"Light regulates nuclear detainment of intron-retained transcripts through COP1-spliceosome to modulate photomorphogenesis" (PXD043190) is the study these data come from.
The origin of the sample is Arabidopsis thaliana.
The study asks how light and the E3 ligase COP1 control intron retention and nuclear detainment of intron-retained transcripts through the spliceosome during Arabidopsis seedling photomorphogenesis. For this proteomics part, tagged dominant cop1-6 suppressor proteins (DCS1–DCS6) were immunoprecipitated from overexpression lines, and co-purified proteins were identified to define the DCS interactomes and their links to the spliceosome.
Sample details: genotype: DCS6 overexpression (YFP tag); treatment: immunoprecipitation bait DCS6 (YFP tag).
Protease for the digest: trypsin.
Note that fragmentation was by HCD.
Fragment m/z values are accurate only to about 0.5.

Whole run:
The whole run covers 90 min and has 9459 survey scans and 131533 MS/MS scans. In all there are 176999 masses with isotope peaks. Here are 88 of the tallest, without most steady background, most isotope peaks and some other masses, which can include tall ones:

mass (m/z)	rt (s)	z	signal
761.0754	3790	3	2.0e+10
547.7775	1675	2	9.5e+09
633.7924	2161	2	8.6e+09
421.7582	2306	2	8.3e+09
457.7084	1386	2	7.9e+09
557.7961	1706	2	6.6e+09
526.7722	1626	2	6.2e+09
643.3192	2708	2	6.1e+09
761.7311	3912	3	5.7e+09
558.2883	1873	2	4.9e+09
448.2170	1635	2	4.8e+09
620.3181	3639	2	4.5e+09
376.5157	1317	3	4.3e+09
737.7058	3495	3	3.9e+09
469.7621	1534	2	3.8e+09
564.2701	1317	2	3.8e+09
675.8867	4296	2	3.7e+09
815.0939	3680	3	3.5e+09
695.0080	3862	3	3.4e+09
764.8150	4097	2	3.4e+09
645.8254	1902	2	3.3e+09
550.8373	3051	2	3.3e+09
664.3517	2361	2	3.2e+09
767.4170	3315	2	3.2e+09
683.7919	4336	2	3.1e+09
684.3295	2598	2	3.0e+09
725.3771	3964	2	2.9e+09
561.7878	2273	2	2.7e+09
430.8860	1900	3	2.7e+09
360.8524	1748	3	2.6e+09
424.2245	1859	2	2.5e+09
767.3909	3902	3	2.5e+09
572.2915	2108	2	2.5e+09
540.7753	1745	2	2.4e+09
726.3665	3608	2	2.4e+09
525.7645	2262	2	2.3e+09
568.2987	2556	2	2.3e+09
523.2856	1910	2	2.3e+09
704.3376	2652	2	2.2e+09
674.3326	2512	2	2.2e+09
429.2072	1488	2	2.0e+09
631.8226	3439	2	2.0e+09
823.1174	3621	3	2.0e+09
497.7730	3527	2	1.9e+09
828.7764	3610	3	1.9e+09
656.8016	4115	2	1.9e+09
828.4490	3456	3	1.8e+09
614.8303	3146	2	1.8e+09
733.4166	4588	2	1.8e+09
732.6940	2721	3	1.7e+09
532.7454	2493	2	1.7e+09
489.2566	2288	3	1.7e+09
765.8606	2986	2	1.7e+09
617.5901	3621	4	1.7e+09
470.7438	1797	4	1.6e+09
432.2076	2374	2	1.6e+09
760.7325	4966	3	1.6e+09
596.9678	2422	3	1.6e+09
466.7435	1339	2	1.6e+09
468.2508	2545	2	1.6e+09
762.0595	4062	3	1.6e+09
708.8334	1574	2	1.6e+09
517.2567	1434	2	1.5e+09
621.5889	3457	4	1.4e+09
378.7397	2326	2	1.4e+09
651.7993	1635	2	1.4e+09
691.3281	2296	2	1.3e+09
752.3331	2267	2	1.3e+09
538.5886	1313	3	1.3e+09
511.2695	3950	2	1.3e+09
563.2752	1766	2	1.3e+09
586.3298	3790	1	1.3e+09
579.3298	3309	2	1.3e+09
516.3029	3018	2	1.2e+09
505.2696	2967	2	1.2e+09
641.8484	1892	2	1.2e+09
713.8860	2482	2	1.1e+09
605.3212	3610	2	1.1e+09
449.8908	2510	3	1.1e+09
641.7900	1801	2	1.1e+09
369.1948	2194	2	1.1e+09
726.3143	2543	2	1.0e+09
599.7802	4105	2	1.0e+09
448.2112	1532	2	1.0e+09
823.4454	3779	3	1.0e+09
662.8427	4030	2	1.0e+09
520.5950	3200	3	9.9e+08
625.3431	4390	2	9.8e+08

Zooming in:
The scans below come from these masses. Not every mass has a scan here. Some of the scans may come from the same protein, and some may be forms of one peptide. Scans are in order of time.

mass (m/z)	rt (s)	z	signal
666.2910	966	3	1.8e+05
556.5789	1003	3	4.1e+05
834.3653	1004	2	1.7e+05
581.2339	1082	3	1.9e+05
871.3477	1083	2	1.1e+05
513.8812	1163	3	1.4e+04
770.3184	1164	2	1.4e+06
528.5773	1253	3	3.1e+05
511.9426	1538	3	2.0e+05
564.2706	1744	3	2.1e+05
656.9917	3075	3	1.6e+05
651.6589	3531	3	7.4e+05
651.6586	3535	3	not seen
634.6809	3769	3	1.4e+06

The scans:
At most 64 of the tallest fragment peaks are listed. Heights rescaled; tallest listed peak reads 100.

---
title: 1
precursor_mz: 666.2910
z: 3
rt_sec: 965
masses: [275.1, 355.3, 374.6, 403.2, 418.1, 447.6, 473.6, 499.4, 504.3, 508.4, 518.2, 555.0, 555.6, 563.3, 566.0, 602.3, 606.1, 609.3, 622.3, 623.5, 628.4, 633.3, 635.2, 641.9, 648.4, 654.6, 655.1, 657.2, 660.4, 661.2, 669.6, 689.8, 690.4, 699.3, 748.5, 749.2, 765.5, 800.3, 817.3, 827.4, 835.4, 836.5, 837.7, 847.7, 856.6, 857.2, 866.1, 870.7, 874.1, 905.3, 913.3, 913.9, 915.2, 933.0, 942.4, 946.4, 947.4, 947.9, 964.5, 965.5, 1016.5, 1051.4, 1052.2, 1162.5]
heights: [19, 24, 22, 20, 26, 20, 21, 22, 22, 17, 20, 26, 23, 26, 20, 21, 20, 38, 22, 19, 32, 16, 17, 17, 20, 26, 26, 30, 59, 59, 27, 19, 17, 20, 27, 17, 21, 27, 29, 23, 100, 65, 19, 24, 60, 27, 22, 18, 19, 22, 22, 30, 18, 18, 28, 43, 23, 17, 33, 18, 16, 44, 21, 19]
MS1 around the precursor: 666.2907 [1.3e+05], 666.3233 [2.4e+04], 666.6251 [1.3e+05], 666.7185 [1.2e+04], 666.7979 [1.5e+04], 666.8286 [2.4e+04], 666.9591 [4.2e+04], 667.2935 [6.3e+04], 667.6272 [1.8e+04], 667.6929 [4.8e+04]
Fragment ions: 275.1 is y2 +QK, 403.2 is y3 +K, 504.3 is y4 +T, 633.3 is y5 +E, 748.5 is y6 +D, 835.4 is y7 +S, 964.5 is y8 +E, 1051.4 is y9 +S, 827.4 is y14^2, 609.3 is y16^3 +DG, 628.4 is y17^3 +G, 817.3 is b8, 946.4 is b9 +E, 1162.5 is b11 +SE, 800.3 is b8-17, 508.4 is b10-18^2, 660.4 is p-18^3, 836.5 is y7 isotope, 947.4 is b9 isotope, 965.5 is y8 isotope
Candidate peptides:
* NGDGEKDTESESDETKQK, 99%
Protein: Probable methyltransferase PMT24 (At1g29470, Q6NPR7)

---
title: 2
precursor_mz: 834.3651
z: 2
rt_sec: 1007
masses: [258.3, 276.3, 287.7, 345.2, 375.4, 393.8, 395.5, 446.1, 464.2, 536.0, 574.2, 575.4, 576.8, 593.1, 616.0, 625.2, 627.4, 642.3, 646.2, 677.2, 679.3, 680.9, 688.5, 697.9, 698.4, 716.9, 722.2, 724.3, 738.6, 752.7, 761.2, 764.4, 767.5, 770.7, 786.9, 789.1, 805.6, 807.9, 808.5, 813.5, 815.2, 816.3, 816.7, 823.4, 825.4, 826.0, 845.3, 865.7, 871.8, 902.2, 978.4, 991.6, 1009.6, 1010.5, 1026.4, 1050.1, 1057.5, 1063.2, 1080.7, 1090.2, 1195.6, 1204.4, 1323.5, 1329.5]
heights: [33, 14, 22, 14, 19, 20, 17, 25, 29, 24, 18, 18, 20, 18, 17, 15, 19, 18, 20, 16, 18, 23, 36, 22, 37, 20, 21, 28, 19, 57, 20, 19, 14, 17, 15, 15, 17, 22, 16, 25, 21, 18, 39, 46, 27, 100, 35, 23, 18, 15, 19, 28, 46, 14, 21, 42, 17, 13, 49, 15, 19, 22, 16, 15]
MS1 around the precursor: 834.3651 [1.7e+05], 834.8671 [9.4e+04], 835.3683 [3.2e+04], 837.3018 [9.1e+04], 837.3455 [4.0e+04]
Fragment ions: 276.3 is y2 +EK, 464.2 is y4 +ST, 593.1 is y5 +E, 722.2 is y6 +E, 823.4 is y7 +T, 1009.6 is y9 +GE, 1080.7 is y10 +A, 1323.5 is y12 +EN, 345.2 is b3 +KSE, 845.3 is b8, 1204.4 is b11 +TEE, 642.3 is b6-17, 698.4 is b7-18, 1057.5 is b10-18, 446.1 is a4 or y4-18, 825.4 is p-18^2, 1010.5 is y9 isotope
Candidate peptides:
* KSEENAGETEESTEK, 99%
Protein: Probable methyltransferase PMT24 (At1g29470, Q6NPR7)

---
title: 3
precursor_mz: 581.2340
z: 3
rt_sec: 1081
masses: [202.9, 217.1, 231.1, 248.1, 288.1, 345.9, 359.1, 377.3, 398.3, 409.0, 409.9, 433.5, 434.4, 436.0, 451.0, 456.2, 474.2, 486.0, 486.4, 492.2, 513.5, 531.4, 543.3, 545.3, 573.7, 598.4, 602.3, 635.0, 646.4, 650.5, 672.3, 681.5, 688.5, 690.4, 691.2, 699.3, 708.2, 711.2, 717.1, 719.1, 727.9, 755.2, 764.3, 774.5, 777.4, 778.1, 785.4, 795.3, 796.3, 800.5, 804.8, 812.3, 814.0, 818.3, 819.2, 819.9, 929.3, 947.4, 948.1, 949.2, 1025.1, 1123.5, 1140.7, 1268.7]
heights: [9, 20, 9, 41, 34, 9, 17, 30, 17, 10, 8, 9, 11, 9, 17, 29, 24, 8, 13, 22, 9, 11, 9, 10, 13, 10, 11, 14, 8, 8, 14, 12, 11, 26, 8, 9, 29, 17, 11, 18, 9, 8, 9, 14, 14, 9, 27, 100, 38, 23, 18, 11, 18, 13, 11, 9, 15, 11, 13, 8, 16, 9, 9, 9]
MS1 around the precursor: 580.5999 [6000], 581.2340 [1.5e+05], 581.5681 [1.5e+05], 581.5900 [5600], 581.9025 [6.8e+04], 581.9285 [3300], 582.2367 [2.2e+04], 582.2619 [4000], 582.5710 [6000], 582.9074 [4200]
Fragment ions: 248.1 is y2 +TK, 377.3 is y3 +E, 492.2 is y4 +D, 708.2 is y6 +ES, 795.3 is y7 +S, 398.3 is y7^2, 513.5 is y9^2 +TE, 1268.7 is y11 +KD, 635.0 is y11^2, 727.9 is y13^2 +GE, 785.4 is y14^2 +D, 814.0 is y15^2 +G, 288.1 is b3 +N(+0.98)GD, 602.3 is b6 +GEK, 717.1 is b7 +D, 818.3 is b8 +T, 947.4 is b9 +E, 231.1 is y2-17, 359.1 is b7^2 or y3-18, 690.4 is y6-18 or y12-18^2, 699.3 is y12^2 or b7-18, 796.3 is y7 isotope
Candidate peptides:
* N(+0.98)GDGEKDTESESDETK, 98%
Protein: Probable methyltransferase PMT24 (At1g29470, Q6NPR7)

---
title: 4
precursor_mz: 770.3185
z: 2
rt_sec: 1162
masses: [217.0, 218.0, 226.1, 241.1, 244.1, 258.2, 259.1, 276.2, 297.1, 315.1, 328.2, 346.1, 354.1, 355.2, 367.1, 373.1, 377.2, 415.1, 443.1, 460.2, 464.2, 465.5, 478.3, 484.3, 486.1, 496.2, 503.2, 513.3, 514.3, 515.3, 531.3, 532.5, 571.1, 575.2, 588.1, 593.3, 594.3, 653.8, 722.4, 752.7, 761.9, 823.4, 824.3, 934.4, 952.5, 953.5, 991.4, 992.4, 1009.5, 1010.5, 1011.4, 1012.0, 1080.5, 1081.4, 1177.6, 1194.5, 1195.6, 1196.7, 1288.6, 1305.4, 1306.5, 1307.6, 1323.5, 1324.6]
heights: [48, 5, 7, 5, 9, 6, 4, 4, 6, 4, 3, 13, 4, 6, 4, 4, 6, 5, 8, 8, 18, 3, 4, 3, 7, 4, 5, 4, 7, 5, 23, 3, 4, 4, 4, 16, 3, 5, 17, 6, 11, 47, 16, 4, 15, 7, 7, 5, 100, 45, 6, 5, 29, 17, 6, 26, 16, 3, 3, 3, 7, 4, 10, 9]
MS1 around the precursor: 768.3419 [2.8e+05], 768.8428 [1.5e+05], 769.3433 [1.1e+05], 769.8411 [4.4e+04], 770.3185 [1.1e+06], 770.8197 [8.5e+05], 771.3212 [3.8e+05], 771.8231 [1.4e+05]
Compared with scan 2, the neutral mass is about 128.09 Da lighter. Recurring here: scan 2's y2, y4, y5, y6, y7, y9, y10 and y12. Moved by the same mass: scan 2's b3 to 217.0 (b2 here).
Fragment ions: 276.2 is y2 +EK, 377.2 is y3 +T, 464.2 is y4 +S, 593.3 is y5 +E, 722.4 is y6 +E, 823.4 is y7 +T, 952.5 is y8 +E, 1009.5 is y9 +G, 1080.5 is y10 +A, 1194.5 is y11 +N, 1323.5 is y12 +E, 217.0 is b2 +SE, 346.1 is b3 +E, 460.2 is b4 +N, 531.3 is b5 +A, 588.1 is b6 +G, 258.2 is y2-18, 934.4 is y8-18, 991.4 is y9-18, 1177.6 is y11-17, 1306.5 is y12-17, 328.2 is b3-18, 443.1 is b4-17, 513.3 is b5-18, 514.3 is b5-17, 503.2 is a5, 532.5 is b5 isotope, 594.3 is y5 isotope, 824.3 is y7 isotope, 953.5 is y8 isotope, 1010.5 is y9 isotope, 1081.4 is y10 isotope, 1195.6 is y11 isotope, 1307.6 is y12-17 isotope, 1324.6 is y12 isotope
Candidate peptides:
* SEENAGETEESTEK, 99%
Protein: Probable methyltransferase PMT24 (At1g29470, Q6NPR7)

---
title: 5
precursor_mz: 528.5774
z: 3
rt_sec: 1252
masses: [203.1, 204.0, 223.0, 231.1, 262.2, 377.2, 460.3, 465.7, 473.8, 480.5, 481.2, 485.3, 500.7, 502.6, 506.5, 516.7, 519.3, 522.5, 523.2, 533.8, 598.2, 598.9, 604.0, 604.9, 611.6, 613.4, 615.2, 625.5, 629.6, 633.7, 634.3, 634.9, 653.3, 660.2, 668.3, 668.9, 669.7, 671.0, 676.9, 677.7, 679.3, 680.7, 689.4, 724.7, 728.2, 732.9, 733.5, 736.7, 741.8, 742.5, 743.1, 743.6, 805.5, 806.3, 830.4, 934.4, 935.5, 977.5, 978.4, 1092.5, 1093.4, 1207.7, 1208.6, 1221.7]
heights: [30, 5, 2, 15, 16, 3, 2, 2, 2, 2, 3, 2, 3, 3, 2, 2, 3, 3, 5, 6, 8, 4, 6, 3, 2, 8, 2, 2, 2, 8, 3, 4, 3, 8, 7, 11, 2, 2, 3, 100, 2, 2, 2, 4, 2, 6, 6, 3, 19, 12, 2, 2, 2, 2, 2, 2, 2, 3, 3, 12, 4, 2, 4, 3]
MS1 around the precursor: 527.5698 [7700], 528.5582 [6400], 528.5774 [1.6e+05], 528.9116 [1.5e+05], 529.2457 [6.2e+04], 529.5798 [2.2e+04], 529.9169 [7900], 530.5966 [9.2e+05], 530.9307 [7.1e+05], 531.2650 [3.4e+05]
Fragment ions: 262.2 is y2 +DK, 377.2 is y3 +D, 653.3 is y5 +EF, 533.8 is y8^2 +ERK, 598.2 is y9^2 +E, 633.7 is y10^2 +A, 677.7 is y11^2 +S, 741.8 is y12^2 +E, 231.1 is b2 +TE, 1207.7 is b10, 203.1 is a2
Candidate peptides:
* TESAEERKEFDDK, 99%
Protein: Probable methyltransferase PMT24 (At1g29470, Q6NPR7)

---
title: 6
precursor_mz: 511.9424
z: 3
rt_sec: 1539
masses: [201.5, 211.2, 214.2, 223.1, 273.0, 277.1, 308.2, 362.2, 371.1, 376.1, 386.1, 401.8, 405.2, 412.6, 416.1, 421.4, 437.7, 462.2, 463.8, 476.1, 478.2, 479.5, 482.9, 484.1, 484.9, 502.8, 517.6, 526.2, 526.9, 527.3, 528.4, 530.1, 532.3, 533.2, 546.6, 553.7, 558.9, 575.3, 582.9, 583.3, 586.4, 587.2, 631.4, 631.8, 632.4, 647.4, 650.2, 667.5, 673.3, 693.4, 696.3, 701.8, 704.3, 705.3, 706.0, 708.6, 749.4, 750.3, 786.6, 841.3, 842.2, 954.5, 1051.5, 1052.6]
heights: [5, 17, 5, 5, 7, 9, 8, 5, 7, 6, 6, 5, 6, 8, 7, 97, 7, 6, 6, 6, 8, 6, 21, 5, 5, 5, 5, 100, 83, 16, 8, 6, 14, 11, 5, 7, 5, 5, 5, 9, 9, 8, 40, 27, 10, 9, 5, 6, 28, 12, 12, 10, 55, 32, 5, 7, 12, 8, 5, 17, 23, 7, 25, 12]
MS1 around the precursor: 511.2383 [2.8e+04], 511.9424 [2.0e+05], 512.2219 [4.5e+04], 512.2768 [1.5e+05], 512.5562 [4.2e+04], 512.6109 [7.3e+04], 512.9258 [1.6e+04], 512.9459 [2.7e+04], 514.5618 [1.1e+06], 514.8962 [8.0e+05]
Fragment ions: 532.3 is y5, 647.4 is y6 +D, 704.3 is y7 +G, 841.3 is y8 +H, 421.4 is y8^2, 954.5 is y9 +I, 478.2 is y9^2, 1051.5 is y10 +P, 526.2 is y10^2, 583.3 is y11^2 +L, 631.4 is y12^2 +P, 482.9 is y14^3 +GK, 273.0 is b3 +SGK, 693.4 is b7, 705.3 is y7 isotope, 1052.6 is y10 isotope
Candidate peptides:
* SGKPLPIHGDGSNVR, 99%
Protein: Trifunctional UDP-glucose 4,6-dehydratase/UDP-4-keto-6-deoxy-D-glucose 3,5-epimerase/UDP-4-keto-L-rhamnose-reductase RHM2 (RHM2, Q9LPG6)

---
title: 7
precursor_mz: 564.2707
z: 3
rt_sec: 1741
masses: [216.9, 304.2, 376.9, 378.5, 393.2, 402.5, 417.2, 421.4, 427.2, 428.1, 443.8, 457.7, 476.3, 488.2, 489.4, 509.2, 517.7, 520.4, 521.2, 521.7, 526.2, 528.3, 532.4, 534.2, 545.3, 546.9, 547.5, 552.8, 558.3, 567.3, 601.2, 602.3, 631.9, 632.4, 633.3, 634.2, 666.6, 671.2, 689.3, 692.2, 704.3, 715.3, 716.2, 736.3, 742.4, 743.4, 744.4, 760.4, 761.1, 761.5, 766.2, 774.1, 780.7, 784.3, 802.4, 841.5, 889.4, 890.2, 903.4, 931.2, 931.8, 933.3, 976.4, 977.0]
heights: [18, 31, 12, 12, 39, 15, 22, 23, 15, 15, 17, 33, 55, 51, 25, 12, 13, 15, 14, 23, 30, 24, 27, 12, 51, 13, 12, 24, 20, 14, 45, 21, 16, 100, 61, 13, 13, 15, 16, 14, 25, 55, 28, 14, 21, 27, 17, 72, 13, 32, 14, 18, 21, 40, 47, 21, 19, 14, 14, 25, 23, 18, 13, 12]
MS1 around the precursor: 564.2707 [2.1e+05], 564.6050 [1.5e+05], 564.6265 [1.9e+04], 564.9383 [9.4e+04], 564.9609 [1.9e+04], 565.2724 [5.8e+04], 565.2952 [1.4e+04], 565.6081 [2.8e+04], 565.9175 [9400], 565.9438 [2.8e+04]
Fragment ions: 304.2 is y2 +ER, 417.2 is y3 +I, 545.3 is y4 +Q, 632.4 is y5 +S, 760.4 is y6 +Q, 889.4 is y7 +E, 976.4 is y8 +S, 488.2 is b4, 601.2 is b5 +L, 715.3 is b6 +N, 802.4 is b7 +S, 528.3 is y4-17, 742.4 is y6-18, 784.3 is b7-18, 558.3 is p-18^3, 716.2 is b6 isotope
Candidate peptides:
* TRDDLNSEQSQIER, 99%
Protein: Probable methyltransferase PMT15 (At4g00750, Q9ZPH9)

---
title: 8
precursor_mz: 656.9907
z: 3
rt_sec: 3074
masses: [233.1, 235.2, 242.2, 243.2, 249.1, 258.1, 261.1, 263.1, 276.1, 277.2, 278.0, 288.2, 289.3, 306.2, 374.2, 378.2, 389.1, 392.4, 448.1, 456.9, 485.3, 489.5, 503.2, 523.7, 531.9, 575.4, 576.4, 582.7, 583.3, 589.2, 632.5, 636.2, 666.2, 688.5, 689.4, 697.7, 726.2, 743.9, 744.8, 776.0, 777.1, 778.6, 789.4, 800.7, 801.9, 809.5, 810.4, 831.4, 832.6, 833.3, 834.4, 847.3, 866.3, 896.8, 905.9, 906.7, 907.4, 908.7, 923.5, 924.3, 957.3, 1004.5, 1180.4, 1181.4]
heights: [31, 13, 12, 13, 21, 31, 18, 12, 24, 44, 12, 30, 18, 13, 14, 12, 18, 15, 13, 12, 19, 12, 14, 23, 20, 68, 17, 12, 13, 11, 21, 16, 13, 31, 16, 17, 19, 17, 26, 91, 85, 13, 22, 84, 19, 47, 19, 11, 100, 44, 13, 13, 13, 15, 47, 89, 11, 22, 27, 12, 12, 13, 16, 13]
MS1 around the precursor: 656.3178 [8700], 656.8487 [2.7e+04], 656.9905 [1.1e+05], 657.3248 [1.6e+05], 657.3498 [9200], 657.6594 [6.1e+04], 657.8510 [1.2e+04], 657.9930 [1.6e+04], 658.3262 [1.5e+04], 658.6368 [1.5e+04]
Fragment ions: 276.1 is y2 +EK, 389.1 is y3 +I, 575.4 is y5 +GE, 688.5 is y6 +I, 776.0 is y13^2, 832.6 is y14^2 +I, 905.9 is y15^2 +F, 306.2 is b3 +GTF, 697.7 is b12^2, 288.2 is y5^2 or b3-18, 726.2 is y12^2 or b13^2, 789.4 is y7 or b7, 1180.4 is y10 or b10, 576.4 is y5 isotope, 689.4 is y6 isotope
Candidate peptides:
* GTFIVRDDM(+15.99)ETIGEIEK, 99%
Protein: Probable methyltransferase PMT24 (At1g29470, Q6NPR7)

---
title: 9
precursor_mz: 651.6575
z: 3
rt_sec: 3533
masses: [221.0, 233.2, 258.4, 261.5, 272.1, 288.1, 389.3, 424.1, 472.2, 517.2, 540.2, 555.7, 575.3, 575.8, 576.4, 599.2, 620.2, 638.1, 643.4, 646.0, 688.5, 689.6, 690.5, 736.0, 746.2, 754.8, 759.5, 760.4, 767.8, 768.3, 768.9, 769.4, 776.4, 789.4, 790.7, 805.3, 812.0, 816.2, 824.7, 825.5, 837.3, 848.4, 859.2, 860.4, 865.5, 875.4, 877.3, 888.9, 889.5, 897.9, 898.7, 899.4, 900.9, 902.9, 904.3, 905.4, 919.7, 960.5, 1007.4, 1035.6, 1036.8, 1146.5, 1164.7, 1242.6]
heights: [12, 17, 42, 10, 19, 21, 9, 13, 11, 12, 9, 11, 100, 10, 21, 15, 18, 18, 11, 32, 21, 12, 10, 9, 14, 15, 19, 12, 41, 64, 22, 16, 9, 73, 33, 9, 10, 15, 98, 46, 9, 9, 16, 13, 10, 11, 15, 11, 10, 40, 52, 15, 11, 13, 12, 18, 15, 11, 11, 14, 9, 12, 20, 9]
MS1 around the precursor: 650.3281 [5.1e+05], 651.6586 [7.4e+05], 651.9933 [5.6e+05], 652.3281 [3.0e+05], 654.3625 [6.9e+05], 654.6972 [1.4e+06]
Compared with scan 8, the neutral mass is about 16.00 Da lighter. The peaks in common include scan 8's y3, y5 and y6. Moved by the same mass, divided by the ion's charge: that scan's y13^2 to 768.3, y14^2 to 824.7, y15^2 to 897.9.
Fragment ions: 389.3 is y3 +IEK, 575.3 is y5 +GE, 688.5 is y6 +I, 768.3 is y13^2, 824.7 is y14^2 +I, 897.9 is y15^2 +F, 599.2 is y15^3, 1035.6 is b9, 288.1 is b3-18 or y5^2, 789.4 is y7 or b7, 904.3 is b16^2 or b8, 1164.7 is y10 or b10, 646.0 is p-18^3, 689.6 is y6 isotope
Candidate peptides:
* GTFIVRDDMETIGEIEK, 99%
Protein: Probable methyltransferase PMT24 (At1g29470, Q6NPR7)

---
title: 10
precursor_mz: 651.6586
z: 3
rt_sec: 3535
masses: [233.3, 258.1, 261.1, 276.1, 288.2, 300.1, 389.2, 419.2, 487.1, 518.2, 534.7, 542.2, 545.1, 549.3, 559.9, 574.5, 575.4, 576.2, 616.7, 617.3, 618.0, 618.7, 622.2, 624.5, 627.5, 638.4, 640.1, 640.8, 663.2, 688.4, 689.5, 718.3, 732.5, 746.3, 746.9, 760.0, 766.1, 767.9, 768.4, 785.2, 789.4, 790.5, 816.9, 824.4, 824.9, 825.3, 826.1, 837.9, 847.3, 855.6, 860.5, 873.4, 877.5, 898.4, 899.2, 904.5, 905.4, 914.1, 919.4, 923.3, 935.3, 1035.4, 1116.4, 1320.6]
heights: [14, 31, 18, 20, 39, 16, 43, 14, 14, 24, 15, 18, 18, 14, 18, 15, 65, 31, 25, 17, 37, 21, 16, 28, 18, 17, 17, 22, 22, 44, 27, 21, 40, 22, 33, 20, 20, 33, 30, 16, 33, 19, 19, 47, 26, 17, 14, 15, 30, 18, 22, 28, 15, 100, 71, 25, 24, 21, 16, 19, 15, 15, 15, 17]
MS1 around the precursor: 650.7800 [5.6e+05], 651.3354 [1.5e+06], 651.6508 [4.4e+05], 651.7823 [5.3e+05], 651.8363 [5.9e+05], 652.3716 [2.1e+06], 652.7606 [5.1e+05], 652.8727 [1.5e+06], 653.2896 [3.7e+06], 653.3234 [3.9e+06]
The same precursor as scan 9 and at about the same time. Recurring here: scan 9's b9, y3, y5, y6, y13^2, y14^2 and y15^2.
Fragment ions: 276.1 is y2 +EK, 389.2 is y3 +I, 575.4 is y5 +GE, 688.4 is y6 +I, 640.8 is y11^2, 767.9 is y13^2 +VR, 824.4 is y14^2 +I, 898.4 is y15^2 +F, 419.2 is b4, 904.5 is b8, 1035.4 is b9 +M, 288.2 is y5^2 or b3-18, 718.3 is y12^2 or b13^2, 789.4 is y7 or b7, 576.2 is y5 isotope
Candidate peptides:
* GTFIVRDDMETIGEIEK, 99%
Protein: Probable methyltransferase PMT24 (At1g29470, Q6NPR7)

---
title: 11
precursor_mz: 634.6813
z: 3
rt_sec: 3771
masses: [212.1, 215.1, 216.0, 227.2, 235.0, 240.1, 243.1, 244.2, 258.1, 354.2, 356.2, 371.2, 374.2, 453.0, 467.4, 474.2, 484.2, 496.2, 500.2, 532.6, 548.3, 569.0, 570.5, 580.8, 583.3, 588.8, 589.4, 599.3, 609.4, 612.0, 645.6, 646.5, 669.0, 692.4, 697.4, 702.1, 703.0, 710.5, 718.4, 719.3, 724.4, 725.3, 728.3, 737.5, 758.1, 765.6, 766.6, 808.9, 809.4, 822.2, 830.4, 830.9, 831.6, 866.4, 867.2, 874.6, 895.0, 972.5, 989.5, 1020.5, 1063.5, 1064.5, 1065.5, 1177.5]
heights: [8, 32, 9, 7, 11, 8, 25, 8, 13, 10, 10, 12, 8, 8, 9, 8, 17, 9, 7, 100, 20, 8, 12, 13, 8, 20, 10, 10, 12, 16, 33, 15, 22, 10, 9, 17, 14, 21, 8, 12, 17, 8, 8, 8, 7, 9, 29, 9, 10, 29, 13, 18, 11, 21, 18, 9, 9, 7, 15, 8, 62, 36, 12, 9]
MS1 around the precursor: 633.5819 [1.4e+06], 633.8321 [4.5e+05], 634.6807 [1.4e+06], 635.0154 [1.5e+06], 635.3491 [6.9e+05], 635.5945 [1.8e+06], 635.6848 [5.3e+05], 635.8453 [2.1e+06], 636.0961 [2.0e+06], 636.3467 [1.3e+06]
Fragment ions: 496.2 is y4, 609.4 is y5 +L, 724.4 is y6 +D, 484.2 is y8^2 +NK, 1063.5 is y9 +P, 532.6 is y9^2, 588.8 is y10^2 +L, 645.6 is y11^2 +L, 702.1 is y12^2 +I, 766.6 is y13^2 +E, 830.9 is y14^2 +Q, 895.0 is y15^2 +E, 243.1 is b2 +LE, 371.2 is b3 +Q, 500.2 is b4 +E, 354.2 is b3-17, 215.1 is a2, 725.3 is y6 isotope, 1064.5 is y9 isotope
Candidate peptides:
* LEQEILLPNKDLFSSR, 99%
Protein: [Fructose-bisphosphate aldolase]-lysine N-methyltransferase, chloroplastic (LSMT-L, Q9XI84)

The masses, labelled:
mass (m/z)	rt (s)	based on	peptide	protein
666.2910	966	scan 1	NGDGEKDTESESDETKQK	At1g29470
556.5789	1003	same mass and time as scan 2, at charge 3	KSEENAGETEESTEK	At1g29470
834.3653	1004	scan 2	KSEENAGETEESTEK	At1g29470
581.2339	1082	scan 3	N(+0.98)GDGEKDTESESDETK	At1g29470
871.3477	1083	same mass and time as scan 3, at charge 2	N(+0.98)GDGEKDTESESDETK	At1g29470
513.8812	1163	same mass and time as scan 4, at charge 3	SEENAGETEESTEK	At1g29470
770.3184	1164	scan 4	SEENAGETEESTEK	At1g29470
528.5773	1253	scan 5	TESAEERKEFDDK	At1g29470
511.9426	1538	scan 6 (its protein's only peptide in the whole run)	SGKPLPIHGDGSNVR	RHM2 (rests on one peptide)
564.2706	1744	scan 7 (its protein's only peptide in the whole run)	TRDDLNSEQSQIER	At4g00750 (rests on one peptide)
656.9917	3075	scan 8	GTFIVRDDM(+15.99)ETIGEIEK	At1g29470
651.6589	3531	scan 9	GTFIVRDDMETIGEIEK	At1g29470
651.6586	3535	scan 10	GTFIVRDDMETIGEIEK	At1g29470
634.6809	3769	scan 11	LEQEILLPNKDLFSSR	LSMT-L

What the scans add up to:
- Scans 1, 2, 3, 4, 5, 8, 9 and 10: 6 peptides of Probable methyltransferase PMT24 (At1g29470, Q6NPR7). These scans cover residues 111-123, 131-148, 182-196 and 713-729 of its 770 residues.